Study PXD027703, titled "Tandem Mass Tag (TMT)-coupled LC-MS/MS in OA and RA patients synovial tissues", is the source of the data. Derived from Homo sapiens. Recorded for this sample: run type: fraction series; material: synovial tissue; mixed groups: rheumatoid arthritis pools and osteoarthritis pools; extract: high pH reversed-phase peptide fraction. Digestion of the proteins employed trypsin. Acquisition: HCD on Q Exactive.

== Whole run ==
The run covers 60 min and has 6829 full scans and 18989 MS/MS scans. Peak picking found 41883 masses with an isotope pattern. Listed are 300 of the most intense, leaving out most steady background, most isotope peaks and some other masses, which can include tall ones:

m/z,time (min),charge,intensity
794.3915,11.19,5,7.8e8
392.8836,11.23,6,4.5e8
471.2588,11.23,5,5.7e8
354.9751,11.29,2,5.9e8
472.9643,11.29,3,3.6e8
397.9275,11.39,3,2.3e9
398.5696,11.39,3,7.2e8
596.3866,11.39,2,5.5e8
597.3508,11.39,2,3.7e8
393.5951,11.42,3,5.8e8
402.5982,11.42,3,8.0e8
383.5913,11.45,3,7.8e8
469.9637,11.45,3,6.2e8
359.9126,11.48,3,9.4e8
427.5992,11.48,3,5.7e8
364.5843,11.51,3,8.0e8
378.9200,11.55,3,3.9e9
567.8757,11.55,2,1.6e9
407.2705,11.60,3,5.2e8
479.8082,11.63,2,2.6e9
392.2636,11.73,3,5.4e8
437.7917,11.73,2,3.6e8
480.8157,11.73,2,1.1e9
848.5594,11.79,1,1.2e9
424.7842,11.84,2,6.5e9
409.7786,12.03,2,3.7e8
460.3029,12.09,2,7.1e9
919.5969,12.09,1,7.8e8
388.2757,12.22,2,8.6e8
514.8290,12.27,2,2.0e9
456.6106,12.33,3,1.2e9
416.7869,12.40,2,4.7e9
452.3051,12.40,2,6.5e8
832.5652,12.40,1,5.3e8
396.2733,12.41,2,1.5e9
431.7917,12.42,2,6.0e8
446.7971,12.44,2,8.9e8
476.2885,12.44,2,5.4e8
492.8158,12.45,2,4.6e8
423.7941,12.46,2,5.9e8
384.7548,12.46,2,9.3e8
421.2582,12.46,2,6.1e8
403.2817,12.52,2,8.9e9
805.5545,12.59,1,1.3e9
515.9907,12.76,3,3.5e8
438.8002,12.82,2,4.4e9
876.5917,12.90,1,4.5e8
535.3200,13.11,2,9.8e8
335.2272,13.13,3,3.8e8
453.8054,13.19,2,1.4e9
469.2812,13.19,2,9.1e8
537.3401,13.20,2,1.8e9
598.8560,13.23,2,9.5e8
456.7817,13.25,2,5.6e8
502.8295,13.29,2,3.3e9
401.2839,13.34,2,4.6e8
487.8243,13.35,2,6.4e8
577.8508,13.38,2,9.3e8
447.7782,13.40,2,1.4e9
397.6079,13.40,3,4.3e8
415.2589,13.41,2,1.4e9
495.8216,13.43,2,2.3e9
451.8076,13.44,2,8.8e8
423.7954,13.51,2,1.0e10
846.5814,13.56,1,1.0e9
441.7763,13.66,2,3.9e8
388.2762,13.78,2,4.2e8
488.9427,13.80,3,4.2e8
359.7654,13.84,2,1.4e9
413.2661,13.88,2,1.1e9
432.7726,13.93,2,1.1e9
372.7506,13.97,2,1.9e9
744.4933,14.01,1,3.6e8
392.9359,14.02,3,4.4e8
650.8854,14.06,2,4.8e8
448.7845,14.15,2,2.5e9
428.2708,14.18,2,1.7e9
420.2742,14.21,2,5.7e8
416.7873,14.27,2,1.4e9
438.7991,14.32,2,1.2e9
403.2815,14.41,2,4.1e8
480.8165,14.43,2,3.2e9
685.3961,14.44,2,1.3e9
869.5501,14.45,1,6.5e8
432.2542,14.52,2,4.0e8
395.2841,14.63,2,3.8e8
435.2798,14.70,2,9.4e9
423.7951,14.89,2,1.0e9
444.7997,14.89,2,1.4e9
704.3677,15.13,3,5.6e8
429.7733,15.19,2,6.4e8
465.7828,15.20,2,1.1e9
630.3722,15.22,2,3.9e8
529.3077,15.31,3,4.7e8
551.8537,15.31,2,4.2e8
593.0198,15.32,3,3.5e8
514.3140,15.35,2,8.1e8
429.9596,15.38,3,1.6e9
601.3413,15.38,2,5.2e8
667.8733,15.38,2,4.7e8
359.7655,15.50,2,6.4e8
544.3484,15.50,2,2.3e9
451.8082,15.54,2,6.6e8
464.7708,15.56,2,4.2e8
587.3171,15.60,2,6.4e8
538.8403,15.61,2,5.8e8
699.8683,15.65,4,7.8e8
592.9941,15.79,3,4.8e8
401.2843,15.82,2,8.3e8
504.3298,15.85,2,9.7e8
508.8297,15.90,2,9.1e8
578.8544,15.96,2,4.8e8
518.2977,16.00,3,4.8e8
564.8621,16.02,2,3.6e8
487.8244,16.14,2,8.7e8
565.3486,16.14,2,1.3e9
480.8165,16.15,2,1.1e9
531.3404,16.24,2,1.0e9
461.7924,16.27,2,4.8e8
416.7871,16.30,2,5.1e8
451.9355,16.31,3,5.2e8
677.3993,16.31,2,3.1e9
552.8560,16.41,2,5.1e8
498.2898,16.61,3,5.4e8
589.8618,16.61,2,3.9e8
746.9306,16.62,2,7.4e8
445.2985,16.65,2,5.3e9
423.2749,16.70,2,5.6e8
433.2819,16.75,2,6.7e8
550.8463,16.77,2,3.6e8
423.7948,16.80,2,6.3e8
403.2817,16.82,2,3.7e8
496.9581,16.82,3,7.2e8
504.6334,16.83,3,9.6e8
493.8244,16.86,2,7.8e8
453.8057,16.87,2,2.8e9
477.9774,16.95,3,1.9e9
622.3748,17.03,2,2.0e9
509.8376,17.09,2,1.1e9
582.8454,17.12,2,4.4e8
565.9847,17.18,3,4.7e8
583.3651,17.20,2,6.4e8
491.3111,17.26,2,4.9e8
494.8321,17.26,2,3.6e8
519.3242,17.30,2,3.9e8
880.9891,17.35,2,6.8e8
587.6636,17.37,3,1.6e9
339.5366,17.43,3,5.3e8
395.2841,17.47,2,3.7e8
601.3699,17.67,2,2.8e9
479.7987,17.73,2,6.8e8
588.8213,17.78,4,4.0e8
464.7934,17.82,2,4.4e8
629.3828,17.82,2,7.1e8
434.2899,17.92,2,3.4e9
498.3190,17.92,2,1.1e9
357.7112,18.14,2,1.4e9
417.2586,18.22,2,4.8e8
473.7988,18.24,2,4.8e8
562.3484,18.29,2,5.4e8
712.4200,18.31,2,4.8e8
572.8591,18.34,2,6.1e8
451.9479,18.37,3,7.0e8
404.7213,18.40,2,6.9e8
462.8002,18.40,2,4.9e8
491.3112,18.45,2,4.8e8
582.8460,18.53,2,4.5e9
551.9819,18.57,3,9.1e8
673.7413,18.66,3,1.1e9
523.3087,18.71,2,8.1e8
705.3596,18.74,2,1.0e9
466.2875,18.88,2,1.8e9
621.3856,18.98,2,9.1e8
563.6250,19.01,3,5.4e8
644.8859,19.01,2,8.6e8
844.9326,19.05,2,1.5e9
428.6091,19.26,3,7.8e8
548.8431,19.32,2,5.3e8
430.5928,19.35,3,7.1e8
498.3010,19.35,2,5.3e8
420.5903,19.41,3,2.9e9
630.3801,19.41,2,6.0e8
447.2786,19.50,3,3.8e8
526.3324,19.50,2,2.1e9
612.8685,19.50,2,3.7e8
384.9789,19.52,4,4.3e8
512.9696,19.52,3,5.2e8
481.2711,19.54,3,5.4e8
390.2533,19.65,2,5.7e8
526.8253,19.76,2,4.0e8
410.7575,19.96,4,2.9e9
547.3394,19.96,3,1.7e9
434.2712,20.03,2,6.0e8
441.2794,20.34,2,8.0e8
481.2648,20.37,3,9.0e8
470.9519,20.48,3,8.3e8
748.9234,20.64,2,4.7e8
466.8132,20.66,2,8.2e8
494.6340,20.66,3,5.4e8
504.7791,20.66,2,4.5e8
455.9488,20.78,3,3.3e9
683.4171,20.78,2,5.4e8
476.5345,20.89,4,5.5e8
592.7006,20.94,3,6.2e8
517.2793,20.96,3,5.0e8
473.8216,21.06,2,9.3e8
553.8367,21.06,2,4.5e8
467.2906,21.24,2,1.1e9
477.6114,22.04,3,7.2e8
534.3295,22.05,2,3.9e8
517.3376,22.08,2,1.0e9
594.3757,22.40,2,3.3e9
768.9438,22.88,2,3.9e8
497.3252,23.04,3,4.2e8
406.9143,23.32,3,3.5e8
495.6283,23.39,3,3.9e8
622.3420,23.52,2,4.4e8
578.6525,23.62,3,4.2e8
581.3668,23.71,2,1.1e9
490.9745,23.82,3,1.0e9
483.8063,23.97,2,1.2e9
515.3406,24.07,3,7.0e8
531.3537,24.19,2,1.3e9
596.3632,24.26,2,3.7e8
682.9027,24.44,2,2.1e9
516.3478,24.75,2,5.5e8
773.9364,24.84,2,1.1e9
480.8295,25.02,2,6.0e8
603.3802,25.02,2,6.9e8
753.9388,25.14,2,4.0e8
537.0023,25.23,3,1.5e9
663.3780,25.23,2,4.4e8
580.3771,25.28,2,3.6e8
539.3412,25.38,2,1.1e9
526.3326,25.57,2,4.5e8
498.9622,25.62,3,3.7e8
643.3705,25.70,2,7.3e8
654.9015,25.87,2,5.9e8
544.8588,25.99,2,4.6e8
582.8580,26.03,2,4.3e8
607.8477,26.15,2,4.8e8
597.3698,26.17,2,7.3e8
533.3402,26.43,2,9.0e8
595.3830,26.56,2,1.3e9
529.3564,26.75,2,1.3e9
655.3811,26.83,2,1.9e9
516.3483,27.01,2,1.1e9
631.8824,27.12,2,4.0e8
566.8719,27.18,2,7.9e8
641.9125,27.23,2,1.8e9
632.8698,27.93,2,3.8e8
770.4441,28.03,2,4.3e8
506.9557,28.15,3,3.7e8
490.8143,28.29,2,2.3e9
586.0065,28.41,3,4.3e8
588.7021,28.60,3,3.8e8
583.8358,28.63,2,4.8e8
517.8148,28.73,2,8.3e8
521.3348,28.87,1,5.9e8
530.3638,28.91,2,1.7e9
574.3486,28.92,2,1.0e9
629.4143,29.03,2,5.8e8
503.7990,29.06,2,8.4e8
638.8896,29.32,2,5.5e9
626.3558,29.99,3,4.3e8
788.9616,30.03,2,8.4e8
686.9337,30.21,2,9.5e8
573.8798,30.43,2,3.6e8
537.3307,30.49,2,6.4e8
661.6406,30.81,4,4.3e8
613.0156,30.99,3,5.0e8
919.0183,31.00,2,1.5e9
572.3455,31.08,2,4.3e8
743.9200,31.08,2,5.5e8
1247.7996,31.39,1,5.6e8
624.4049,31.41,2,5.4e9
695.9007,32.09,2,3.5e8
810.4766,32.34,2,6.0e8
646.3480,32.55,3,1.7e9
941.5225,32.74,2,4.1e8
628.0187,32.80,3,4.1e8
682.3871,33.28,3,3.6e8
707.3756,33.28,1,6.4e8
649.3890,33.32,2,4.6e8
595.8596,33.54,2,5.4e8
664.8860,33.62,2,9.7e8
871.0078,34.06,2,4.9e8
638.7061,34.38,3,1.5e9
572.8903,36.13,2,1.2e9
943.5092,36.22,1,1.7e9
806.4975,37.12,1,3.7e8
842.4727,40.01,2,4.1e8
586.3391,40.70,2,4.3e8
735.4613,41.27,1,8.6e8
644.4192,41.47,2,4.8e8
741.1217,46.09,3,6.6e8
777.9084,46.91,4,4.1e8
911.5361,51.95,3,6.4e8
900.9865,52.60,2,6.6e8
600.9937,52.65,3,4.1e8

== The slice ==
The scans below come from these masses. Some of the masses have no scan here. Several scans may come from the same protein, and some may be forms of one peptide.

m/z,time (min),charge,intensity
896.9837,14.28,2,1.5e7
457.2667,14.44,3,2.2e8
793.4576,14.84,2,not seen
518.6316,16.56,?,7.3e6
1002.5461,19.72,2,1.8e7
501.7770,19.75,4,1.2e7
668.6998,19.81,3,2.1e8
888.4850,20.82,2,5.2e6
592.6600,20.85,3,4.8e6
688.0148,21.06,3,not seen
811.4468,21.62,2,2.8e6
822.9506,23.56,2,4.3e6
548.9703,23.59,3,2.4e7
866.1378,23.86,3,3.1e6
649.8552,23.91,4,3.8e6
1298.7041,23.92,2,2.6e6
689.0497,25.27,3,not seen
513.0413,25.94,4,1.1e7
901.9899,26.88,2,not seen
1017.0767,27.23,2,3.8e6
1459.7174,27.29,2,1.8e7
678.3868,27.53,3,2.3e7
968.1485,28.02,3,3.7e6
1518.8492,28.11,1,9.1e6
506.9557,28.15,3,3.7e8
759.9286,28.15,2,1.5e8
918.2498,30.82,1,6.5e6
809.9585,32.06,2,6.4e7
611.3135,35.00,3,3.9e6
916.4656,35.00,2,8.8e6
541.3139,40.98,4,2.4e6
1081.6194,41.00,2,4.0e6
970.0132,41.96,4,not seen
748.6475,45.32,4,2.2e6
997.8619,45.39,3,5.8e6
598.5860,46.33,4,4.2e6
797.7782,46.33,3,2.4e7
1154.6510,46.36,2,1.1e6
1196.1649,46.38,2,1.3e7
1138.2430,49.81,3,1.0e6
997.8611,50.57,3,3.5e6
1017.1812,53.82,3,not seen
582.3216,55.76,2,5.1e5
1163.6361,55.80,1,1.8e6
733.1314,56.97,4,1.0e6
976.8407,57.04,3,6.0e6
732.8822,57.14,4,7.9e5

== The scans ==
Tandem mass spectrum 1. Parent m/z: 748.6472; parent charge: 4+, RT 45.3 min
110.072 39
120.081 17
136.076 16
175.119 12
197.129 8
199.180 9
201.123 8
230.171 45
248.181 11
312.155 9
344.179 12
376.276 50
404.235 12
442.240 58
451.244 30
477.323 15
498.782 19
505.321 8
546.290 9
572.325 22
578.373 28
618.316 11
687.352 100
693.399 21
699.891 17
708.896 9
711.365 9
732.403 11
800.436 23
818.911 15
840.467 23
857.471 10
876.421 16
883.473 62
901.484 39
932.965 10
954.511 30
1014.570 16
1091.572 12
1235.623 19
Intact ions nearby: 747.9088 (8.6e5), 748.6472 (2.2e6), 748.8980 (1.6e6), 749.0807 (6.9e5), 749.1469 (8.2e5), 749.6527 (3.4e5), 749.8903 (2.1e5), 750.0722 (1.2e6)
Suggested sequence: [TMT6plex]-SSPADITILLDGSASVGSHNFDTTK[TMT6plex], firm
Protein: Collagen alpha-1(VI) chain (COL6A1, P12109)
Assignments:
376.276: y1
477.323: y2
578.373: y3
693.399: y4
840.467: y5
954.511: y6
1091.572: y7
546.290: y7++
1235.623: y9
618.316: y9++
711.365: y11++
818.911: y14++
876.421: y15++
932.965: y16++
404.235: b2
572.325: b4
687.352: b5
800.436: b6
901.484: b7
1014.570: b8
883.473: b7-H2O
110.072: imm H
120.081: imm F
230.171: intact tag

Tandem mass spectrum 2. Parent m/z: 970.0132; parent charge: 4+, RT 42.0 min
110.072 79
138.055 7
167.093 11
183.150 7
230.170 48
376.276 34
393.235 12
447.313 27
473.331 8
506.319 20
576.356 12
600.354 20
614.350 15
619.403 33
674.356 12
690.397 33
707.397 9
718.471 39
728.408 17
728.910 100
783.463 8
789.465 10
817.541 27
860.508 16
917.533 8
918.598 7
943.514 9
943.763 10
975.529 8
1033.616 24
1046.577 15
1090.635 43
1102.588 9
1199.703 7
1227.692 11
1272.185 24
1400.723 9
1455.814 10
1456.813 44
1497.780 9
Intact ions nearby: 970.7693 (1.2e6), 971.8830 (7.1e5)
Suggested sequence: [TMT6plex]-YLIVVTDGHP[Oxidation]LEGYK[TMT6plex]EPC[Carbamidomethyl]GGLEDAVNEAK[TMT6plex], speculative; alternatively [TMT6plex]-YLIVVTDGHPLEGYK[TMT6plex]EP[Oxidation]C[Carbamidomethyl]GGLEDAVNEAK[TMT6plex], speculative
The peaks do not settle the modification site.
Protein: Collagen alpha-1(VI) chain (COL6A1, P12109), if the peptide is right
Assignments (best match):
376.276: y1
447.313: y2
576.356: y3
690.397: y4
789.465: y5
860.508: y6
975.529: y7
393.235: b1
506.319: b2
619.403: b3
718.471: b4
817.541: b5
918.598: b6
1033.616: b7
1090.635: b8
1227.692: b9
614.350: b9++
1199.703: a9
707.397: int EGYK[TMT6plex]
110.072: imm H
230.170: intact tag

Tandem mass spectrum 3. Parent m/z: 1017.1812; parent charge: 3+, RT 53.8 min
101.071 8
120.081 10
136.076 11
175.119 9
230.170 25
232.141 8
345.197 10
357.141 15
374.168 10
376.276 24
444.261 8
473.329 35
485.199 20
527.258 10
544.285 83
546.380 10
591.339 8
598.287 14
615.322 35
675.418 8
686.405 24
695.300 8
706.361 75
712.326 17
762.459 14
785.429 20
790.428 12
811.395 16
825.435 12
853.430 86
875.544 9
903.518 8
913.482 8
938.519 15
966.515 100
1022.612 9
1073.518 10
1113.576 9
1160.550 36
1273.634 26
Suggested sequence: [TMT6plex]-DVFDFIPGSDQLNVISC[Carbamidomethyl]QGLAPSQGR, firm
Protein: Collagen alpha-1(VI) chain (COL6A1, P12109)
Assignments:
175.119: y1
232.141: y2
544.285: y5
615.322: y6
785.429: y8
913.482: y9
1073.518: y10
1160.550: y11
1273.634: y12
345.197: b1
591.339: b3
706.361: b4
853.430: b5
966.515: b6
527.258: y5-NH3
825.435: a5
938.519: a6
357.141: int PGSD
485.199: int PGSDQ
598.287: int PGSDQL
101.071: imm Q
120.081: imm F
230.170: intact tag

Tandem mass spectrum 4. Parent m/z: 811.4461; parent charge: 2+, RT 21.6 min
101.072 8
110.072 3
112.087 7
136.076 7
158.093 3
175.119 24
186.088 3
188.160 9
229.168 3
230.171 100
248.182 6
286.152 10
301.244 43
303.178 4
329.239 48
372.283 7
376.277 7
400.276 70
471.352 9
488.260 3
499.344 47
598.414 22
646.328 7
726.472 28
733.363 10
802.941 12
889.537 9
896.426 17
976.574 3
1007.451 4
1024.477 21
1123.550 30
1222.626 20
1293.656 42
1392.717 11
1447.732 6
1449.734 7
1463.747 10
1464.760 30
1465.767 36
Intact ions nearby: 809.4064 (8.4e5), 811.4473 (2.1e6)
Suggested sequence: [TMT6plex]-VAVVQYSGTGQQR, firm
Protein: Collagen alpha-1(VI) chain (COL6A1, P12109)
Assignments:
175.119: y1
303.178: y2
488.260: y4
646.328: y6
733.363: y7
896.426: y8
1024.477: y9
1123.550: y10
1222.626: y11
1293.656: y12
329.239: b1
400.276: b2
499.344: b3
598.414: b4
726.472: b5
889.537: b6
976.574: b7
158.093: y1-NH3
286.152: y2-NH3
1007.451: y9-NH3
301.244: a1
372.283: a2
471.352: a3
802.941: p-NH3++
186.088: int GQ
101.072: imm Q
112.087: imm R-NH3
136.076: imm Y
230.171: intact tag

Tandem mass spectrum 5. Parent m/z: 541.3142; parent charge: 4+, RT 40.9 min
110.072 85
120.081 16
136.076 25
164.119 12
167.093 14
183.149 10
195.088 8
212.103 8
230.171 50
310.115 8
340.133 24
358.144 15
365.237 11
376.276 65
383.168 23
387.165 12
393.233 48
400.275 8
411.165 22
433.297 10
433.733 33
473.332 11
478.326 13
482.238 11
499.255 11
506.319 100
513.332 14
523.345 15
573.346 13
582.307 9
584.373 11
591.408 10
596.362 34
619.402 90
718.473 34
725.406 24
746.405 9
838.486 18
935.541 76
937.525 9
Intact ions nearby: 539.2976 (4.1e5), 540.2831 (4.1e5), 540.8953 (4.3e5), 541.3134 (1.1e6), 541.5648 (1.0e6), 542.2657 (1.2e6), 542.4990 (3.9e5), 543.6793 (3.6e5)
Suggested sequence: [TMT6plex]-YLIVVTDGHPLEGYK[TMT6plex], firm
Protein: Collagen alpha-1(VI) chain (COL6A1, P12109)
Assignments:
376.276: y1
596.362: y3
725.406: y4
838.486: y5
935.541: y6
393.233: b1
506.319: b2
619.402: b3
718.473: b4
365.237: a1
478.326: a2
591.408: a3
167.093: int GH-CO
195.088: int GH
310.115: int DGH
411.165: int TDGH
110.072: imm H
136.076: imm Y
230.171: intact tag

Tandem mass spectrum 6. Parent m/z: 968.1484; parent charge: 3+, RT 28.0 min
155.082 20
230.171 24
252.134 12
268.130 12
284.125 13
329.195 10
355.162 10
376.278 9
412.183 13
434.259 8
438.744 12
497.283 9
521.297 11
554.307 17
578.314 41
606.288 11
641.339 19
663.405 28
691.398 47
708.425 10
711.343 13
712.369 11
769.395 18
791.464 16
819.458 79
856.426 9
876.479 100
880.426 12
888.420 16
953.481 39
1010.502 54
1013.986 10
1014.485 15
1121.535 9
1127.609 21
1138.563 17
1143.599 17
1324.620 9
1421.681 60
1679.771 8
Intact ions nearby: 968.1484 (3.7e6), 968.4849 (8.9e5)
Suggested sequence: [TMT6plex]-GFSGLQGPPGPP[Oxidation]GSPGEQGPSGASGPAGPR, tentative; alternatively [TMT6plex]-GFSGLQGPP[Oxidation]GPPGSPGEQGPSGASGPAGPR, speculative
The peaks do not settle the modification site.
Protein: Collagen alpha-1(I) chain (COL1A1, P02452), if the peptide is right
Assignments (best match):
329.195: y3
497.283: y5
554.307: y6
641.339: y7
712.369: y8
769.395: y9
856.426: y10
953.481: y11
1010.502: y12
1138.563: y13
1324.620: y15
1421.681: y16
711.343: y16++
888.420: y20++
1013.986: y23++
434.259: b2
521.297: b3
578.314: b4
691.398: b5
819.458: b6
876.479: b7
1127.609: b10
1121.535: y13-NH3
663.405: a5
791.464: a6
155.082: int GP
252.134: int GPP
268.130: int GPP[Oxidation]
284.125: int PGE
355.162: int PP[Oxidation]GS
412.183: int PGEQ
230.171: intact tag
1014.485: y23++ 13C

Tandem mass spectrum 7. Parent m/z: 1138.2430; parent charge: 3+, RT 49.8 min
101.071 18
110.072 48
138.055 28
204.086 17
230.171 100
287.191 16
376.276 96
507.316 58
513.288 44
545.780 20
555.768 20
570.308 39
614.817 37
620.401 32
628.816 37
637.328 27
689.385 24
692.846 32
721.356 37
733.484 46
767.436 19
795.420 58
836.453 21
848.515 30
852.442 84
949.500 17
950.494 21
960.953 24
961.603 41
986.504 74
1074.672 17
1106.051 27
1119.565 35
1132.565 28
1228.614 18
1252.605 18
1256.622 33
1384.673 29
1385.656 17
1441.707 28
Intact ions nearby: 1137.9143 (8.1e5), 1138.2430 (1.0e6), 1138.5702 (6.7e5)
Suggested sequence: [TMT6plex]-GPEGPQGPP[Oxidation]GHQGPP[Oxidation]GPDEC[Carbamidomethyl]EILDIIMK[TMT6plex], fair
Protein: Collagen alpha-1(VI) chain (COL6A1, P12109), if the peptide is right
Assignments:
376.276: y1
507.316: y2
620.401: y3
733.484: y4
848.515: y5
961.603: y6
1074.672: y7
986.504: y15++
287.191: b1
513.288: b3
570.308: b4
795.420: b6
852.442: b7
949.500: b8
1119.565: b10
1256.622: b11
628.816: b11++
1384.673: b12
692.846: b12++
1441.707: b13
721.356: b13++
960.953: b18++
1132.565: p-NH3+++
101.071: imm Q
110.072: imm H
230.171: intact tag

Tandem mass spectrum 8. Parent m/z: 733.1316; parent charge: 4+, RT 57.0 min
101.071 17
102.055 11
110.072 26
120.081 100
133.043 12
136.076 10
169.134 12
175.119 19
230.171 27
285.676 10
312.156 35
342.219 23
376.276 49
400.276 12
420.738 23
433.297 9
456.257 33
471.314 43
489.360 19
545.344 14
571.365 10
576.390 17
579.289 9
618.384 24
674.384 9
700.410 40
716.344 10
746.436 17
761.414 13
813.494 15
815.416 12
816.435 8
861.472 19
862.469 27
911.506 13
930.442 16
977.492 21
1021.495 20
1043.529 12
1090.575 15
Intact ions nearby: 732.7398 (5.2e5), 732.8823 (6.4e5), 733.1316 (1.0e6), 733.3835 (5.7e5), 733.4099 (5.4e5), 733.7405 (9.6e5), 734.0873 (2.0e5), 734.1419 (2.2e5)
Suggested sequence: [TMT6plex]-AVAFQDC[Carbamidomethyl]PVDLFFVLDTSESVALR at M+1, firm
Protein: Collagen alpha-1(VI) chain (COL6A1, P12109)
Assignments:
175.119: y1
545.344: y5
674.384: y6
761.414: y7
862.469: y8
977.492: y9
1090.575: y10
400.276: b2
471.314: b3
618.384: b4
746.436: b5
861.472: b6
1021.495: b7
342.219: y3-NH3
312.156: int PVD
101.071: imm Q
102.055: imm E
120.081: imm F
133.043: imm C(cam)
230.171: intact tag

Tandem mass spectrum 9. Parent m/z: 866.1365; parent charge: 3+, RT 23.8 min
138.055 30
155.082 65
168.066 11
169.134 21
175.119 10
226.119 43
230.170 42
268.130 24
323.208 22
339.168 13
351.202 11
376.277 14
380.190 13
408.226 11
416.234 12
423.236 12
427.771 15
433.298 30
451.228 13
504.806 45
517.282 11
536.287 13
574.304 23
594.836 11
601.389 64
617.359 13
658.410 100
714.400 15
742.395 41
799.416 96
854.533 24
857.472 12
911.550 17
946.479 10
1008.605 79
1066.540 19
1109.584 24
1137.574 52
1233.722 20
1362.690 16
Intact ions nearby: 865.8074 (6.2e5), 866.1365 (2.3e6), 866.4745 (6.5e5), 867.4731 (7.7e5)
Suggested sequence: [TMT6plex]-GETGPAGPAGPVGPVGARGPAGPQGPR at M+3, tentative
Protein: Collagen alpha-1(I) chain (COL1A1, P02452), if the peptide is right
Assignments:
175.119: y1
416.234: b2
517.282: b3
574.304: b4
742.395: b6
799.416: b7
714.400: a6
230.170: intact tag

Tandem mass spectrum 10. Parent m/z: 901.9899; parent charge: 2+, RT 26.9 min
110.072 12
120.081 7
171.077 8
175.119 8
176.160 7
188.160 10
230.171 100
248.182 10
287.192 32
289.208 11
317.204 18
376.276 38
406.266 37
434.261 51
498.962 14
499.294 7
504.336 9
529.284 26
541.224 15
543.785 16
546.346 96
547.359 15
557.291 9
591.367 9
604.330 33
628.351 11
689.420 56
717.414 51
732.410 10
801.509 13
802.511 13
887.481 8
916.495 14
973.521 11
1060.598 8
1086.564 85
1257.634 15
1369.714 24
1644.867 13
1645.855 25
Suggested sequence: [TMT6plex]-GFP[Oxidation]GLP[Oxidation]GPSGEP[Oxidation]GK[TMT6plex], fair
Protein: Collagen alpha-1(I) chain (COL1A1, P02452) (or a close relative), if the peptide is right
Assignments:
376.276: y1
546.346: y3
732.410: y5
916.495: y7
973.521: y8
1086.564: y9
543.785: y9++
1369.714: y12
287.192: b1
434.261: b2
604.330: b4
717.414: b5
887.481: b7
1257.634: b11
406.266: a2
689.420: a5
171.077: int P[Oxidation]G
541.224: int P[Oxidation]GPSGE
120.081: imm F
230.171: intact tag

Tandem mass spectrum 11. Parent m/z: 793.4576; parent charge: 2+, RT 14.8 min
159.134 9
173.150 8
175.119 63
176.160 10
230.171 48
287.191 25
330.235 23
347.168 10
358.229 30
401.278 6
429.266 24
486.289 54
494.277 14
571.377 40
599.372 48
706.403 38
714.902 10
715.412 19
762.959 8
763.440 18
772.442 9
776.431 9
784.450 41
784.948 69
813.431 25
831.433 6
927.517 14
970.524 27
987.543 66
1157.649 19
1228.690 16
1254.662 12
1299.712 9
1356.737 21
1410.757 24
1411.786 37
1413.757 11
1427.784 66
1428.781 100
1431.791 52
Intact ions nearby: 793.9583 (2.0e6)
Suggested sequence: [TMT6plex]-GAAGLP[Oxidation]GP[Oxidation]K[TMT6plex]GDR, fair
Protein: Collagen alpha-1(I) chain (COL1A1, P02452), if the peptide is right
Assignments:
175.119: y1
347.168: y3
987.543: y7
494.277: y7++
1157.649: y9
1228.690: y10
1299.712: y11
287.191: b1
358.229: b2
429.266: b3
486.289: b4
599.372: b5
1411.786: b11
706.403: b11++
970.524: y7-NH3
330.235: a2
571.377: a5
784.450: p-H2O++
784.948: p-NH3++
813.431: int P[Oxidation]GP[Oxidation]K[TMT6plex]GD
230.171: intact tag

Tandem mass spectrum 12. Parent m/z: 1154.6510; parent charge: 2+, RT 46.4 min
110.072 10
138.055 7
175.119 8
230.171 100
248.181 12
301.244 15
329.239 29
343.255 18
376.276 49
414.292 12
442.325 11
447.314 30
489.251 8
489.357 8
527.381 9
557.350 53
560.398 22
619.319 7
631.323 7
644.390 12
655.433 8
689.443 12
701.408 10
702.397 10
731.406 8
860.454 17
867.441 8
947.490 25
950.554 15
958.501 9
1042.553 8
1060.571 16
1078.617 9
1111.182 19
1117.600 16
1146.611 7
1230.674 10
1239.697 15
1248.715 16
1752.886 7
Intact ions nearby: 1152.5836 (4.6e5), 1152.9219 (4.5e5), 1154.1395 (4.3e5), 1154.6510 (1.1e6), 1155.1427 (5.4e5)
Suggested sequence: [TMT6plex]-VLDSSESIGLQNFEIAK[TMT6plex], firm
Protein: Collagen alpha-1(VI) chain (COL6A1, P12109)
Assignments:
376.276: y1
447.314: y2
560.398: y3
689.443: y4
950.554: y6
1078.617: y7
1248.715: y9
329.239: b1
442.325: b2
557.350: b3
644.390: b4
731.406: b5
860.454: b6
947.490: b7
1060.571: b8
1117.600: b9
1230.674: b10
1042.553: b8-H2O
301.244: a1
230.171: intact tag

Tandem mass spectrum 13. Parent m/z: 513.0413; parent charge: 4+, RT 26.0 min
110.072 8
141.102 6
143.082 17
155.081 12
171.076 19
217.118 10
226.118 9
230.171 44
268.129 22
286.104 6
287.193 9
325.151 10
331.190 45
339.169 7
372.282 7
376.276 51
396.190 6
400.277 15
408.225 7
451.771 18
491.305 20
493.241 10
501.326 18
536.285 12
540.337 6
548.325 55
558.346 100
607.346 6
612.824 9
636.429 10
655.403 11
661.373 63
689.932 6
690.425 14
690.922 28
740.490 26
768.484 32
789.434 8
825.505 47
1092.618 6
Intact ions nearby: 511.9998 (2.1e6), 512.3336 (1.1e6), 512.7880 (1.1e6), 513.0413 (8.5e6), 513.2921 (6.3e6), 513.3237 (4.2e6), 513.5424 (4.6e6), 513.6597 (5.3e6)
Suggested sequence: [TMT6plex]-GLTGPIGPP[Oxidation]GPAGAP[Oxidation]GDK[TMT6plex], fair
Protein: Collagen alpha-1(I) chain (COL1A1, P02452), if the peptide is right
Assignments:
376.276: y1
491.305: y2
548.325: y3
661.373: y4
331.190: y4++
789.434: y6
612.824: y11++
287.193: b1
400.277: b2
501.326: b3
558.346: b4
655.403: b5
768.484: b6
825.505: b7
1092.618: b10
540.337: b4-H2O
372.282: a2
740.490: a6
143.082: int P[Oxidation]G-CO
155.081: int GP
171.076: int P[Oxidation]G
226.118: int GPA
268.129: int GPP[Oxidation]
286.104: int P[Oxidation]GD
325.151: int GPP[Oxidation]G
339.169: int P[Oxidation]GPA
396.190: int P[Oxidation]GPAG
493.241: int PP[Oxidation]GPAG
230.171: intact tag

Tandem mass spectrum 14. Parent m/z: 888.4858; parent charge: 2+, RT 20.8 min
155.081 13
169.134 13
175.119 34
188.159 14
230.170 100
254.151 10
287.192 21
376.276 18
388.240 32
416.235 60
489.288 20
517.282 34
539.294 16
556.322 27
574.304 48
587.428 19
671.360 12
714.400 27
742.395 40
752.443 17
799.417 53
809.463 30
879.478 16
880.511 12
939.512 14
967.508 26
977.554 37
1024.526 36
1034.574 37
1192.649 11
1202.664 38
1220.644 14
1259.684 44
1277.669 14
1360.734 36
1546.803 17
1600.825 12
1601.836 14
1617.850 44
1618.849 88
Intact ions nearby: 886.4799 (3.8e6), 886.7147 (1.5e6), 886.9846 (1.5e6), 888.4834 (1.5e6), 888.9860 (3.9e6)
Suggested sequence: [TMT6plex]-GETGPAGPAGPVGPVGAR, firm
Protein: Collagen alpha-1(I) chain (COL1A1, P02452)
Assignments:
175.119: y1
556.322: y6
752.443: y8
809.463: y9
977.554: y11
1034.574: y12
1202.664: y14
1259.684: y15
1360.734: y16
287.192: b1
416.235: b2
517.282: b3
574.304: b4
671.360: b5
742.395: b6
799.417: b7
967.508: b9
1024.526: b10
1220.644: b12
1277.669: b13
1601.836: b17
539.294: y6-NH3
388.240: a2
714.400: a6
939.512: a9
1192.649: a12
879.478: p-H2O++
155.081: int GP
254.151: int GPV
230.170: intact tag

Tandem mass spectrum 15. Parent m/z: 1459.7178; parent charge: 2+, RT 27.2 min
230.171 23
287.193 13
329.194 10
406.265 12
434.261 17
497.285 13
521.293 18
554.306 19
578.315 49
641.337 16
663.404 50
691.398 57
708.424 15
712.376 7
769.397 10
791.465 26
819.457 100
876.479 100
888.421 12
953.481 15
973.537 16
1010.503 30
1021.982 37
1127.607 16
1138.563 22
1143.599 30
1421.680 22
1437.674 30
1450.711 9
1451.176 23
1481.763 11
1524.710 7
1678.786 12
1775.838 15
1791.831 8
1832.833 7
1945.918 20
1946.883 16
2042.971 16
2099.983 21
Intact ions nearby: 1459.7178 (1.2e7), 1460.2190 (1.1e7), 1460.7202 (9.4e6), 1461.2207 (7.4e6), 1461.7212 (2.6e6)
Suggested sequence: [TMT6plex]-GFSGLQGPP[Oxidation]GPPGSP[Oxidation]GEQGPSGASGPAGPR, fair
Protein: Collagen alpha-1(I) chain (COL1A1, P02452), if the peptide is right
Assignments:
329.194: y3
497.285: y5
554.306: y6
641.337: y7
712.376: y8
769.397: y9
953.481: y11
1010.503: y12
1138.563: y13
1437.674: y16
1524.710: y17
1678.786: y19
1775.838: y20
888.421: y20++
1945.918: y22
2042.971: y23
1021.982: y23++
2099.983: y24
287.193: b1
434.261: b2
521.293: b3
578.315: b4
691.398: b5
819.457: b6
876.479: b7
973.537: b8
1143.599: b10
1481.763: b14
406.265: a2
663.404: a5
791.465: a6
1450.711: p-H2O++
230.171: intact tag

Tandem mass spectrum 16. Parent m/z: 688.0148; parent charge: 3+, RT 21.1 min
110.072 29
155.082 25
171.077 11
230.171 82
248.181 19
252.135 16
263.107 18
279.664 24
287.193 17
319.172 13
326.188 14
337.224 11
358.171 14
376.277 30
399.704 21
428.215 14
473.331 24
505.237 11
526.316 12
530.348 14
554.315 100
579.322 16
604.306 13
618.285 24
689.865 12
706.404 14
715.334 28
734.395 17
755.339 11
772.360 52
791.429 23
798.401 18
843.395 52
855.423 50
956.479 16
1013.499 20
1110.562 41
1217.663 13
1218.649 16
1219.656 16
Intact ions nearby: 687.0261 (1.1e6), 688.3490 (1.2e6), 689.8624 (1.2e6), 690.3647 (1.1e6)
Suggested sequence: [TMT6plex]-GPP[Oxidation]GPM[Oxidation]GPPGLAGPP[Oxidation]GESGR, tentative; alternatively [TMT6plex]-GPP[Oxidation]GP[Oxidation]MGPPGLAGPP[Oxidation]GESGR, speculative
The peaks do not settle the modification site.
Protein: Collagen alpha-1(I) chain (COL1A1, P02452), if the peptide is right
Assignments (best match):
319.172: y3
505.237: y5
618.285: y6
715.334: y7
358.171: y7++
772.360: y8
843.395: y9
956.479: y10
1013.499: y11
1110.562: y12
604.306: y13++
287.193: b1
554.315: b4
798.401: b6
855.423: b7
755.339: y8-NH3
791.429: b7-CH4SO
526.316: a4
155.082: int GP
171.077: int P[Oxidation]G
252.135: int GPP
230.171: intact tag

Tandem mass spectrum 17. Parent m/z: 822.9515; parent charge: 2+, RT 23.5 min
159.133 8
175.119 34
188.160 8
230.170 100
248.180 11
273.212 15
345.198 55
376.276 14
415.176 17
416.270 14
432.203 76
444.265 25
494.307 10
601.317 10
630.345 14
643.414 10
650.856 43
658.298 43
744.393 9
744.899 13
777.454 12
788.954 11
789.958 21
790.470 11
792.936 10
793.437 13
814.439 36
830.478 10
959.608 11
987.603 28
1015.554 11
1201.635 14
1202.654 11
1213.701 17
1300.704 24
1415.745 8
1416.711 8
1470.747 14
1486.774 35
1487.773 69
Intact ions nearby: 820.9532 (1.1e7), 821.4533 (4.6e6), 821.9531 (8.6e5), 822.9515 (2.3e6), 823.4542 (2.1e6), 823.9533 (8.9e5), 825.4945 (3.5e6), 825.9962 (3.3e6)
Suggested sequence: [TMT6plex]-DVWK[TMT6plex]PEPC[Carbamidomethyl]R, firm
Protein: Collagen alpha-1(I) chain (COL1A1, P02452) (or a close relative)
Assignments:
175.119: y1
432.203: y3
658.298: y5
1015.554: y6
1201.635: y7
601.317: y7++
1300.704: y8
650.856: y8++
345.198: b1
444.265: b2
630.345: b3
987.603: b4
494.307: b4++
1213.701: b6
415.176: y3-NH3
416.270: a2
959.608: a4
814.439: p-NH3++
643.414: int VWK[TMT6plex]
230.170: intact tag

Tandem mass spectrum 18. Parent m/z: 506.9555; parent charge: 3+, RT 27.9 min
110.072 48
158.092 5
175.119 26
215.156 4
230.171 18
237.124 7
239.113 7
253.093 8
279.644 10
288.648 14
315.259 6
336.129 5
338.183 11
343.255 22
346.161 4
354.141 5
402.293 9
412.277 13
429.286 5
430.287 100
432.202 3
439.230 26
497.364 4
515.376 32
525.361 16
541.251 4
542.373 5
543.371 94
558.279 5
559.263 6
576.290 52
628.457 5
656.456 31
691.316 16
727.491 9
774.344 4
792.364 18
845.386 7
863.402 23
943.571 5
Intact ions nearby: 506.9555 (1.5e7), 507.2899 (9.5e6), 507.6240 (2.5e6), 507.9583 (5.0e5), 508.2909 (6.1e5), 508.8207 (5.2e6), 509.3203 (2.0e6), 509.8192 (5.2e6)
Suggested sequence: [TMT6plex]-LSIIATDHTYR, firm
Protein: Collagen alpha-1(VI) chain (COL6A1, P12109)
Assignments:
175.119: y1
338.183: y2
439.230: y3
576.290: y4
288.648: y4++
691.316: y5
346.161: y5++
792.364: y6
863.402: y7
432.202: y7++
343.255: b1
430.287: b2
543.371: b3
656.456: b4
727.491: b5
943.571: b7
158.092: y1-NH3
558.279: y4-H2O
559.263: y4-NH3
279.644: y4-H2O++
845.386: y7-H2O
412.277: b2-H2O
525.361: b3-H2O
315.259: a1
402.293: a2
515.376: a3
628.457: a4
239.113: int HT
253.093: int DH
336.129: int TDH-H2O
354.141: int TDH
110.072: imm H
230.171: intact tag

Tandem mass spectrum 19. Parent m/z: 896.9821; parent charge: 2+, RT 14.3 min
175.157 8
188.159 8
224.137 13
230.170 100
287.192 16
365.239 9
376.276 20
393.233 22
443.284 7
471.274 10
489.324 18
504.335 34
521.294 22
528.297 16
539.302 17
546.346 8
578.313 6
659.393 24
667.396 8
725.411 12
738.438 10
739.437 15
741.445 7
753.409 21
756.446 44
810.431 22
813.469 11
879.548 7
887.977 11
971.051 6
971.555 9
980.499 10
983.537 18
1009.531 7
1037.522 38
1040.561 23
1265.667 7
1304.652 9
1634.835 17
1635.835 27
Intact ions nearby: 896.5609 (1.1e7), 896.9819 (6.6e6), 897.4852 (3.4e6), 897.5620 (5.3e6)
Suggested sequence: [TMT6plex]-GPSGPQGP[Oxidation]GGPP[Oxidation]GP[Oxidation]K[TMT6plex], fair
Protein: Collagen alpha-1(I) chain (COL1A1, P02452), if the peptide is right
Assignments:
376.276: y1
489.324: y2
546.346: y3
659.393: y4
756.446: y5
813.469: y6
983.537: y8
1040.561: y9
1265.667: y11
287.192: b1
471.274: b3
528.297: b4
753.409: b6
810.431: b7
980.499: b9
1037.522: b10
1304.652: b13
443.284: a3
725.411: a6
1009.531: a10
887.977: p-H2O++
230.170: intact tag

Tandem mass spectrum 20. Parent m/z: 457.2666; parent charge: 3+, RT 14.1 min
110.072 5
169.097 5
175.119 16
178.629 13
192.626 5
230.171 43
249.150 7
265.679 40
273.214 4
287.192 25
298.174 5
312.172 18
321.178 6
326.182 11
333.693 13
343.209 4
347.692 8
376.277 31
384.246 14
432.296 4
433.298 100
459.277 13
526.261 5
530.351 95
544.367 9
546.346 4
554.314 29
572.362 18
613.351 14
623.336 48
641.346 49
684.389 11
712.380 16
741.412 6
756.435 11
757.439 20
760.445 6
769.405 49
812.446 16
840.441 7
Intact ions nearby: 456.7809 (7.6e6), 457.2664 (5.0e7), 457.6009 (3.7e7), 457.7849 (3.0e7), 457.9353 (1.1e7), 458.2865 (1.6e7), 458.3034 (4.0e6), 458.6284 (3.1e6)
Suggested sequence: [TMT6plex]-GPP[Oxidation]GSAGAPGK[TMT6plex], fair
Protein: Collagen alpha-1(I) chain (COL1A1, P02452), if the peptide is right
Assignments:
376.277: y1
433.298: y2
530.351: y3
265.679: y3++
287.192: b1
384.246: b2
554.314: b4
641.346: b5
712.380: b6
769.405: b7
840.441: b8
623.336: b5-H2O
613.351: a5
684.389: a6
741.412: a7
812.446: a8
169.097: int AP
230.171: intact tag

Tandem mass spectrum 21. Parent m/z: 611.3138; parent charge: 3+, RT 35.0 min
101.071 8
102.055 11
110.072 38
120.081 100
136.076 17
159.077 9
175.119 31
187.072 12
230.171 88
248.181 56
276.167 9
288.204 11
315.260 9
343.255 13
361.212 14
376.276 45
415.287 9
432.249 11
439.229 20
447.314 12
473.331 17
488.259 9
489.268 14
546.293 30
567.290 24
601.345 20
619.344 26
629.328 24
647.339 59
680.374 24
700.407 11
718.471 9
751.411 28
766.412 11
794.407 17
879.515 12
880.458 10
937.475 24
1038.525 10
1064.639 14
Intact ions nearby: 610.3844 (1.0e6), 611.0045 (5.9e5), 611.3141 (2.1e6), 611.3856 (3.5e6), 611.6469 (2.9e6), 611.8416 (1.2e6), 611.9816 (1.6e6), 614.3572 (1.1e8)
Suggested sequence: [TMT6plex]-MAGGTFTGEALQYTR, firm
Protein: Collagen alpha-1(VI) chain (COL6A1, P12109)
Assignments:
175.119: y1
276.167: y2
439.229: y3
567.290: y4
680.374: y5
751.411: y6
880.458: y7
937.475: y8
1038.525: y9
361.212: b1
432.249: b2
489.268: b3
546.293: b4
647.339: b5
794.407: b6
629.328: b5-H2O
619.344: a5
766.412: a6
159.077: int GT
187.072: int GE
101.071: imm Q
102.055: imm E
120.081: imm F
136.076: imm Y
230.171: intact tag

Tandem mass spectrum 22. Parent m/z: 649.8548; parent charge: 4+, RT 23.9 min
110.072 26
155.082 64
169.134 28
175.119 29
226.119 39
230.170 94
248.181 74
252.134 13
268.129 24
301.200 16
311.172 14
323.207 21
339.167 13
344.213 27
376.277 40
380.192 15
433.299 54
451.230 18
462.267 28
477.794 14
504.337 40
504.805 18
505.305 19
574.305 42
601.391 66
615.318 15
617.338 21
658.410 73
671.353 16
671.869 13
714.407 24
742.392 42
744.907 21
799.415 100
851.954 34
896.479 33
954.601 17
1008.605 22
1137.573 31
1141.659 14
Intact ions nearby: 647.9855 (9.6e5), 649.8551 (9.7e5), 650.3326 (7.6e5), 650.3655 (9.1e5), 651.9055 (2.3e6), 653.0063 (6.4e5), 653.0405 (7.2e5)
Suggested sequence: [TMT6plex]-GETGPAGPAGPVGPVGARGPAGPQGPR at M+3, tentative
Protein: Collagen alpha-1(I) chain (COL1A1, P02452), if the peptide is right
Assignments:
175.119: y1
574.305: b4
671.353: b5
742.392: b6
799.415: b7
896.479: b8
226.119: int GPA
311.172: int GPVG
380.192: int PQGP
451.230: int PAGPQ
230.170: intact tag

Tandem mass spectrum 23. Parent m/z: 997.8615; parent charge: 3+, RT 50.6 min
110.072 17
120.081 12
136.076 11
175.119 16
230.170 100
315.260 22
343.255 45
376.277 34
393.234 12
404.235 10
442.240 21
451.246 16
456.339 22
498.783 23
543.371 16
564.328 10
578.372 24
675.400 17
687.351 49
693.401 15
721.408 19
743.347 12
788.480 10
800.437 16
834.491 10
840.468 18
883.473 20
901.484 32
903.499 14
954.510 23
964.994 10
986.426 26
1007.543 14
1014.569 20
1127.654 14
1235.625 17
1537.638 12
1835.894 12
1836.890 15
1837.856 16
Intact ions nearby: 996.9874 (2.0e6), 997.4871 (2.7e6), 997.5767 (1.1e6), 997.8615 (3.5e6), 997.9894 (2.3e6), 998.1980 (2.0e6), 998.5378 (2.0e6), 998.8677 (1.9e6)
Same neutral mass as scan 1, at another charge, but 5 min later. Shared peaks include scan 1's b7, b8, y1, y3, y4, y5, y6 and y9.
Suggested sequence: [TMT6plex]-SSPADITILLDGSASVGSHNFDTTK[TMT6plex], firm
Protein: Collagen alpha-1(VI) chain (COL6A1, P12109)
Assignments:
376.277: y1
578.372: y3
693.401: y4
840.468: y5
954.510: y6
1235.625: y9
404.235: b2
687.351: b5
800.437: b6
901.484: b7
1014.569: b8
1127.654: b9
883.473: b7-H2O
110.072: imm H
120.081: imm F
230.170: intact tag

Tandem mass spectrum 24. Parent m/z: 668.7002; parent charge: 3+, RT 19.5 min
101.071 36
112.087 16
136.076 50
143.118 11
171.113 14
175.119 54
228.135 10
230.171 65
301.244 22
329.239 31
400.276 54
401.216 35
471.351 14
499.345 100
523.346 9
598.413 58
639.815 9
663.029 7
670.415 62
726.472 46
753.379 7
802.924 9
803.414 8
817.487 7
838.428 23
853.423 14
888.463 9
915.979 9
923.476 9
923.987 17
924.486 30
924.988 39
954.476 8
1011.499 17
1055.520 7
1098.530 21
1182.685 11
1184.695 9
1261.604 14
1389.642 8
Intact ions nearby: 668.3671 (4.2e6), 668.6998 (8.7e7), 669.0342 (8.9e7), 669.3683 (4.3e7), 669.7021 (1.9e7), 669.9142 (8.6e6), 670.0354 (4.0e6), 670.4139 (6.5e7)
Relative to scan 4, this peptide measures about 382.20 Da heavier. Recurring here: that scan's b1, b2, b3, b4, b5 and y1.
Suggested sequence: [TMT6plex]-VAVVQYSGTGQQRPER, good
Protein: Collagen alpha-1(VI) chain (COL6A1, P12109)
Assignments:
175.119: y1
401.216: y3
639.815: y11++
753.379: y13++
838.428: y15++
329.239: b1
400.276: b2
499.345: b3
598.413: b4
726.472: b5
853.423: y7-NH3
954.476: y8-NH3
1011.499: y9-NH3
1098.530: y10-NH3
1261.604: y11-NH3
1389.642: y12-NH3
301.244: a1
471.351: a3
663.029: p-NH3+++
143.118: int AV-CO
171.113: int AV
228.135: int VQ
101.071: imm Q
112.087: imm R-NH3
136.076: imm Y
230.171: intact tag

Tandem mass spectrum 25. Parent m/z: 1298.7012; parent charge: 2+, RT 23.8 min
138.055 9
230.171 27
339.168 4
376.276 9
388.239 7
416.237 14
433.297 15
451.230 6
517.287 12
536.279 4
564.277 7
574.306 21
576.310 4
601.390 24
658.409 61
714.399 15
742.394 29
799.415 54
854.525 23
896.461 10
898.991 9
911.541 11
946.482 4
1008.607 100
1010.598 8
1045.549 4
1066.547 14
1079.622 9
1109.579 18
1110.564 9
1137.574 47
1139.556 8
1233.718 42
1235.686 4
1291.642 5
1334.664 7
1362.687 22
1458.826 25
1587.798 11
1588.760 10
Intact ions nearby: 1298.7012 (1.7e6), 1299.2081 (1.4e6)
Suggested sequence: [TMT6plex]-GETGPAGPAGPVGPVGARGPAGPQGPR at M+3, tentative
Protein: Collagen alpha-1(I) chain (COL1A1, P02452), if the peptide is right
Assignments:
416.237: b2
517.287: b3
574.306: b4
742.394: b6
799.415: b7
896.461: b8
898.991: b19-H2O++
388.239: a2
714.399: a6
451.230: int PAGPQ
230.171: intact tag

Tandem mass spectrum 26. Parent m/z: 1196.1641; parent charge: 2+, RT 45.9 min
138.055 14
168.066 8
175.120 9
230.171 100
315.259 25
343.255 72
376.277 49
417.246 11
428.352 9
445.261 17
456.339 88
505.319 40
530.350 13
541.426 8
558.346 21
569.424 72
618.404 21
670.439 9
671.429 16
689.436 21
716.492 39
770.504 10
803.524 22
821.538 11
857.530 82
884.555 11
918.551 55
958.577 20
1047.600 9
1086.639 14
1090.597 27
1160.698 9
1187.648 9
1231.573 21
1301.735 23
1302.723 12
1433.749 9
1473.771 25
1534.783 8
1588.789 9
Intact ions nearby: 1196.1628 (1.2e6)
Suggested sequence: [TMT6plex]-LLLFSDGN[Deamidated]SQGATPAAIEK[TMT6plex], firm
Protein: Collagen alpha-1(VI) chain (COL6A1, P12109)
Assignments:
376.277: y1
505.319: y2
618.404: y3
689.436: y4
857.530: y6
958.577: y7
1086.639: y9
1301.735: y11
1473.771: y13
343.255: b1
456.339: b2
569.424: b3
716.492: b4
803.524: b5
918.551: b6
1090.597: b8
1433.749: b12
671.429: y4-H2O
315.259: a1
541.426: a3
1187.648: p-NH3++
230.171: intact tag

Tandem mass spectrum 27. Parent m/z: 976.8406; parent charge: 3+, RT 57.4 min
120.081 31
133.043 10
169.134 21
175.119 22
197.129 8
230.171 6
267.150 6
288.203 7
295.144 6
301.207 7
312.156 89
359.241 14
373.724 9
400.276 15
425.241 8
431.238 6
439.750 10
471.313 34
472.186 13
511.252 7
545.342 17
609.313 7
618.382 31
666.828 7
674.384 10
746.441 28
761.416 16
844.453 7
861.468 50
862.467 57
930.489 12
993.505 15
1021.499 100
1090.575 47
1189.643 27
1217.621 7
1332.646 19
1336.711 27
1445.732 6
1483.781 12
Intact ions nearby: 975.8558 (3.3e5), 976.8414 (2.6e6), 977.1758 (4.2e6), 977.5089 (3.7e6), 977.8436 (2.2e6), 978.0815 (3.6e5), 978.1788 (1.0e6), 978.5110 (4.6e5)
Suggested sequence: [TMT6plex]-AVAFQDC[Carbamidomethyl]PVDLFFVLDTSESVALR, firm
Protein: Collagen alpha-1(VI) chain (COL6A1, P12109)
Assignments:
175.119: y1
288.203: y2
359.241: y3
545.342: y5
674.384: y6
761.416: y7
862.467: y8
1090.575: y10
1189.643: y11
1336.711: y12
1483.781: y13
301.207: b1
400.276: b2
471.313: b3
618.382: b4
746.441: b5
861.468: b6
1021.499: b7
1217.621: b9
1332.646: b10
1445.732: b11
993.505: a7
169.134: int PV-CO
197.129: int PV
267.150: int FF-CO
295.144: int FF
312.156: int PVD
425.241: int PVDL
472.186: int DC[Carbamidomethyl]PV
120.081: imm F
133.043: imm C(cam)
230.171: intact tag

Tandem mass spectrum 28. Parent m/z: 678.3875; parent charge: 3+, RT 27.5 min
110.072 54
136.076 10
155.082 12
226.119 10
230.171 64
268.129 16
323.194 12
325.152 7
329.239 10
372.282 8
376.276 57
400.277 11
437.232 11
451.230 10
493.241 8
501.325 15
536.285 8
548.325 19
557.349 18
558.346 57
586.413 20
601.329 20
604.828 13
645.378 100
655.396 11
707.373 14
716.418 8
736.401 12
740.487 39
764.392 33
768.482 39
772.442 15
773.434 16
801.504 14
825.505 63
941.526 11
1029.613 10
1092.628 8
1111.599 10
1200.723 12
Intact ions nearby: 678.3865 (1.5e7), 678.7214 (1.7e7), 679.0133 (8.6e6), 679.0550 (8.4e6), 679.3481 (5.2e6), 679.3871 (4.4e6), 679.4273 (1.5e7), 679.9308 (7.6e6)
Suggested sequence: [TMT6plex]-GLTGPIGPP[Oxidation]GPAGAPGDK[TMT6plex], fair
Protein: Collagen alpha-1(I) chain (COL1A1, P02452), if the peptide is right
Assignments:
376.276: y1
548.325: y3
645.378: y4
323.194: y4++
716.418: y5
773.434: y6
941.526: y8
1111.599: y10
604.828: y11++
400.277: b2
501.325: b3
558.346: b4
655.396: b5
768.482: b6
825.505: b7
1092.628: b10
372.282: a2
740.487: a6
155.082: int GP
226.119: int GPA
268.129: int GPP[Oxidation]
325.152: int GPP[Oxidation]G
451.230: int PAGAPG
493.241: int PP[Oxidation]GPAG
230.171: intact tag

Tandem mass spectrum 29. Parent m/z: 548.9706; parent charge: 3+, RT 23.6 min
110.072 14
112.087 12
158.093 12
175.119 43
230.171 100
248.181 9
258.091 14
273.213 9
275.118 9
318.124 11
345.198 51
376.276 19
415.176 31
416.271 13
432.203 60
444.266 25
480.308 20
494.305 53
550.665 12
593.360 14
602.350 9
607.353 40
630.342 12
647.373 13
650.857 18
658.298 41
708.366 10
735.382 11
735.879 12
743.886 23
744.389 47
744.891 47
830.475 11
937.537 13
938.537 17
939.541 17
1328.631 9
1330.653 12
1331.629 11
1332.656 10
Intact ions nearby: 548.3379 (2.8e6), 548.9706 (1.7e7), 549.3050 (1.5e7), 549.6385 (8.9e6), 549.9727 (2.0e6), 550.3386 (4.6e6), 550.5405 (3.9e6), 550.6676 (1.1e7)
The same neutral mass as scan 17, in a different charge state and at about the same time. Shared peaks include that scan's b1, b2, b3, b4++, y1, y3, y5 and y8++.
Suggested sequence: [TMT6plex]-DVWK[TMT6plex]PEPC[Carbamidomethyl]R, firm
Protein: Collagen alpha-1(I) chain (COL1A1, P02452) (or a close relative)
Assignments:
175.119: y1
432.203: y3
658.298: y5
650.857: y8++
345.198: b1
444.266: b2
630.342: b3
494.305: b4++
607.353: b6++
158.093: y1-NH3
318.124: y2-NH3
415.176: y3-NH3
647.373: b7-NH3++
416.271: a2
602.350: a3
258.091: int PC[Carbamidomethyl]
112.087: imm R-NH3
230.171: intact tag

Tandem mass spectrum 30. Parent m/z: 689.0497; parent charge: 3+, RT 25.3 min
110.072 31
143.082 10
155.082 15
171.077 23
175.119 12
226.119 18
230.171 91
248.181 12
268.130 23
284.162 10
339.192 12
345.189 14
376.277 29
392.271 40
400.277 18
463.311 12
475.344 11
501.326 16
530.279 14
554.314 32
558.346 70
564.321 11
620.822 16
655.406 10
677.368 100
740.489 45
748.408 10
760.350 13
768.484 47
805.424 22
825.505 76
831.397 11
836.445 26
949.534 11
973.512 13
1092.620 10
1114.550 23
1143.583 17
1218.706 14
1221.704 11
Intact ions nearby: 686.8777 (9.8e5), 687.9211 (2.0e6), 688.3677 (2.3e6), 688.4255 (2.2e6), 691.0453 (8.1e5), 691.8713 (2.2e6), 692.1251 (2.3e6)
Suggested sequence: no confident match

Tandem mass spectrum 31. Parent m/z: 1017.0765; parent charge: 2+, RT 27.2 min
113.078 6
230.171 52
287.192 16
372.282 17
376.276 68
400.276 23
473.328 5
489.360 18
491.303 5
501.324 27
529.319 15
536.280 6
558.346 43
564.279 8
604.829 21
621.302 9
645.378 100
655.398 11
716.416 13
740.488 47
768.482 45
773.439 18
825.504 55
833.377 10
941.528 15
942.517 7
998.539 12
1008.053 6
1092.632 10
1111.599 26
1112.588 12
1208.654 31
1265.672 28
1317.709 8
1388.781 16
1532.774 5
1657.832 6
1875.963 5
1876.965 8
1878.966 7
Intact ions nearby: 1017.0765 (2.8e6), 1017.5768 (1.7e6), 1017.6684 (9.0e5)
Suggested sequence: [TMT6plex]-GLTGPIGPP[Oxidation]GPAGAPGDK[TMT6plex], fair
Protein: Collagen alpha-1(I) chain (COL1A1, P02452), if the peptide is right
Assignments:
376.276: y1
491.303: y2
645.378: y4
716.416: y5
773.439: y6
941.528: y8
1111.599: y10
1208.654: y11
604.829: y11++
1265.672: y12
287.192: b1
400.276: b2
501.324: b3
558.346: b4
655.398: b5
768.482: b6
825.504: b7
1092.632: b10
1388.781: b14
372.282: a2
473.328: a3
740.488: a6
230.171: intact tag

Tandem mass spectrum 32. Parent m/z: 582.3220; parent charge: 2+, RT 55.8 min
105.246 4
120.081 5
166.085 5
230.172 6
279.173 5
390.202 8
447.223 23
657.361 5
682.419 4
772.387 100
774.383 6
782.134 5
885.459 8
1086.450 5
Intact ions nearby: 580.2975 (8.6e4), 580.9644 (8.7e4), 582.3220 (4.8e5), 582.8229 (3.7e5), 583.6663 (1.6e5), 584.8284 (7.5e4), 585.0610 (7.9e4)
Suggested sequence: [TMT6plex]-C[Carbamidomethyl]GPIDLLF, firm
Protein: Collagen alpha-1(VI) chain (COL6A1, P12109)
Assignments:
166.085: y1
279.173: y2
390.202: b1
447.223: b2
657.361: b4
772.387: b5
120.081: imm F
230.172: intact tag

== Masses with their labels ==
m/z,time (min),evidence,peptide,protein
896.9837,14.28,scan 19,[TMT6plex]-GPSGPQGP[Oxidation]GGPP[Oxidation]GP[Oxidation]K[TMT6plex] (uncertain),"COL1A1, if the peptide is right"
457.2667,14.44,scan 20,[TMT6plex]-GPP[Oxidation]GSAGAPGK[TMT6plex] (uncertain),"COL1A1, if the peptide is right"
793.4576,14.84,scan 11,[TMT6plex]-GAAGLP[Oxidation]GP[Oxidation]K[TMT6plex]GDR (uncertain),"COL1A1, if the peptide is right"
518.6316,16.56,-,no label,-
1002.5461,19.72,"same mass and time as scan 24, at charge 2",[TMT6plex]-VAVVQYSGTGQQRPER,COL6A1
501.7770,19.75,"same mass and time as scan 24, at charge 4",[TMT6plex]-VAVVQYSGTGQQRPER,COL6A1
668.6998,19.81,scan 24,[TMT6plex]-VAVVQYSGTGQQRPER,COL6A1
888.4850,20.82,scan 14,[TMT6plex]-GETGPAGPAGPVGPVGAR,COL1A1
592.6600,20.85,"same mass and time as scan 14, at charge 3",[TMT6plex]-GETGPAGPAGPVGPVGAR,COL1A1
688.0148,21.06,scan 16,[TMT6plex]-GPP[Oxidation]GPM[Oxidation]GPPGLAGPP[Oxidation]GESGR (uncertain),"COL1A1, if the peptide is right"
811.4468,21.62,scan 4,[TMT6plex]-VAVVQYSGTGQQR,COL6A1
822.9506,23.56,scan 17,[TMT6plex]-DVWK[TMT6plex]PEPC[Carbamidomethyl]R,COL1A1 (or a close relative)
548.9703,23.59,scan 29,[TMT6plex]-DVWK[TMT6plex]PEPC[Carbamidomethyl]R,COL1A1 (or a close relative)
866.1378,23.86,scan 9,[TMT6plex]-GETGPAGPAGPVGPVGARGPAGPQGPR at M+3 (uncertain),"COL1A1, if the peptide is right"
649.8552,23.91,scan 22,[TMT6plex]-GETGPAGPAGPVGPVGARGPAGPQGPR at M+3 (uncertain),"COL1A1, if the peptide is right"
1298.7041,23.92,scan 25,[TMT6plex]-GETGPAGPAGPVGPVGARGPAGPQGPR at M+3 (uncertain),"COL1A1, if the peptide is right"
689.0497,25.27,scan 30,no label,-
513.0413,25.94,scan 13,[TMT6plex]-GLTGPIGPP[Oxidation]GPAGAP[Oxidation]GDK[TMT6plex] (uncertain),"COL1A1, if the peptide is right"
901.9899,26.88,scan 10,[TMT6plex]-GFP[Oxidation]GLP[Oxidation]GPSGEP[Oxidation]GK[TMT6plex] (uncertain),"COL1A1 (or a close relative), if the peptide is right"
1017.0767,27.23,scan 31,[TMT6plex]-GLTGPIGPP[Oxidation]GPAGAPGDK[TMT6plex] (uncertain),"COL1A1, if the peptide is right"
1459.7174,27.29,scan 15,[TMT6plex]-GFSGLQGPP[Oxidation]GPPGSP[Oxidation]GEQGPSGASGPAGPR (uncertain),"COL1A1, if the peptide is right"
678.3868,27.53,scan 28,[TMT6plex]-GLTGPIGPP[Oxidation]GPAGAPGDK[TMT6plex] (uncertain),"COL1A1, if the peptide is right"
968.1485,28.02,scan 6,[TMT6plex]-GFSGLQGPPGPP[Oxidation]GSPGEQGPSGASGPAGPR (only a guess),"COL1A1, if the peptide is right"
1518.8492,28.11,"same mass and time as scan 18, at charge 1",[TMT6plex]-LSIIATDHTYR,COL6A1
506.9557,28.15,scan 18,[TMT6plex]-LSIIATDHTYR,COL6A1
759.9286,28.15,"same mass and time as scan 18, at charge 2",[TMT6plex]-LSIIATDHTYR,COL6A1
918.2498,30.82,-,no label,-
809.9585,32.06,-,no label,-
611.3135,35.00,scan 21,[TMT6plex]-MAGGTFTGEALQYTR,COL6A1
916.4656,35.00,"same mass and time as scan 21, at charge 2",[TMT6plex]-MAGGTFTGEALQYTR,COL6A1
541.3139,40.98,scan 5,[TMT6plex]-YLIVVTDGHPLEGYK[TMT6plex],COL6A1
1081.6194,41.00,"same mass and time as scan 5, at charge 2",[TMT6plex]-YLIVVTDGHPLEGYK[TMT6plex],COL6A1
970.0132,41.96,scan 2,[TMT6plex]-YLIVVTDGHP[Oxidation]LEGYK[TMT6plex]EPC[Carbamidomethyl]GGLEDAVNEAK[TMT6plex] (only a guess),"COL6A1, if the peptide is right"
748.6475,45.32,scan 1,[TMT6plex]-SSPADITILLDGSASVGSHNFDTTK[TMT6plex],COL6A1
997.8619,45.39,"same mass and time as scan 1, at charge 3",[TMT6plex]-SSPADITILLDGSASVGSHNFDTTK[TMT6plex],COL6A1
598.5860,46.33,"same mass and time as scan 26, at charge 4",[TMT6plex]-LLLFSDGN[Deamidated]SQGATPAAIEK[TMT6plex],COL6A1
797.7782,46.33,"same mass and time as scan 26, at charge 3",[TMT6plex]-LLLFSDGN[Deamidated]SQGATPAAIEK[TMT6plex],COL6A1
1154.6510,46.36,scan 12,[TMT6plex]-VLDSSESIGLQNFEIAK[TMT6plex],COL6A1
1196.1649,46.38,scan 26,[TMT6plex]-LLLFSDGN[Deamidated]SQGATPAAIEK[TMT6plex],COL6A1
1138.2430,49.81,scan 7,[TMT6plex]-GPEGPQGPP[Oxidation]GHQGPP[Oxidation]GPDEC[Carbamidomethyl]EILDIIMK[TMT6plex] (uncertain),"COL6A1, if the peptide is right"
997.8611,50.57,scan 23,[TMT6plex]-SSPADITILLDGSASVGSHNFDTTK[TMT6plex],COL6A1
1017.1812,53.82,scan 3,[TMT6plex]-DVFDFIPGSDQLNVISC[Carbamidomethyl]QGLAPSQGR,COL6A1
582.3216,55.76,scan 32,[TMT6plex]-C[Carbamidomethyl]GPIDLLF,COL6A1
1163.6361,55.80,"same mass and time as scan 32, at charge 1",[TMT6plex]-C[Carbamidomethyl]GPIDLLF,COL6A1
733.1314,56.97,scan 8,[TMT6plex]-AVAFQDC[Carbamidomethyl]PVDLFFVLDTSESVALR at M+1,COL6A1
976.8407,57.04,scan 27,[TMT6plex]-AVAFQDC[Carbamidomethyl]PVDLFFVLDTSESVALR,COL6A1
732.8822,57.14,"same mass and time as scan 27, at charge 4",[TMT6plex]-AVAFQDC[Carbamidomethyl]PVDLFFVLDTSESVALR,COL6A1

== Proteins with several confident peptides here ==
- Scans 1, 3, 4, 5, 8, 12, 18, 21, 23, 24, 26, 27 and 32: 11 peptides of Collagen alpha-1(VI) chain (COL6A1, P12109). These scans cover residues 28-51, 152-166, 200-210, 611-635, 697-711, 758-783, 825-849, 873-888 and 939-957 of its 1028 residues. Scans 2 and 7 may belong here too.
- Scans 14, 17 and 29: 2 peptides of Collagen alpha-1(I) chain (COL1A1, P02452). These scans cover residues 51-59 and 1067-1084 of its 1464 residues. 1 of the peptides could also come from a close relative. Scans 6, 9, 10, 11, 13, 15, 16, 19, 20, 22, 25, 28 and 31 may belong here too.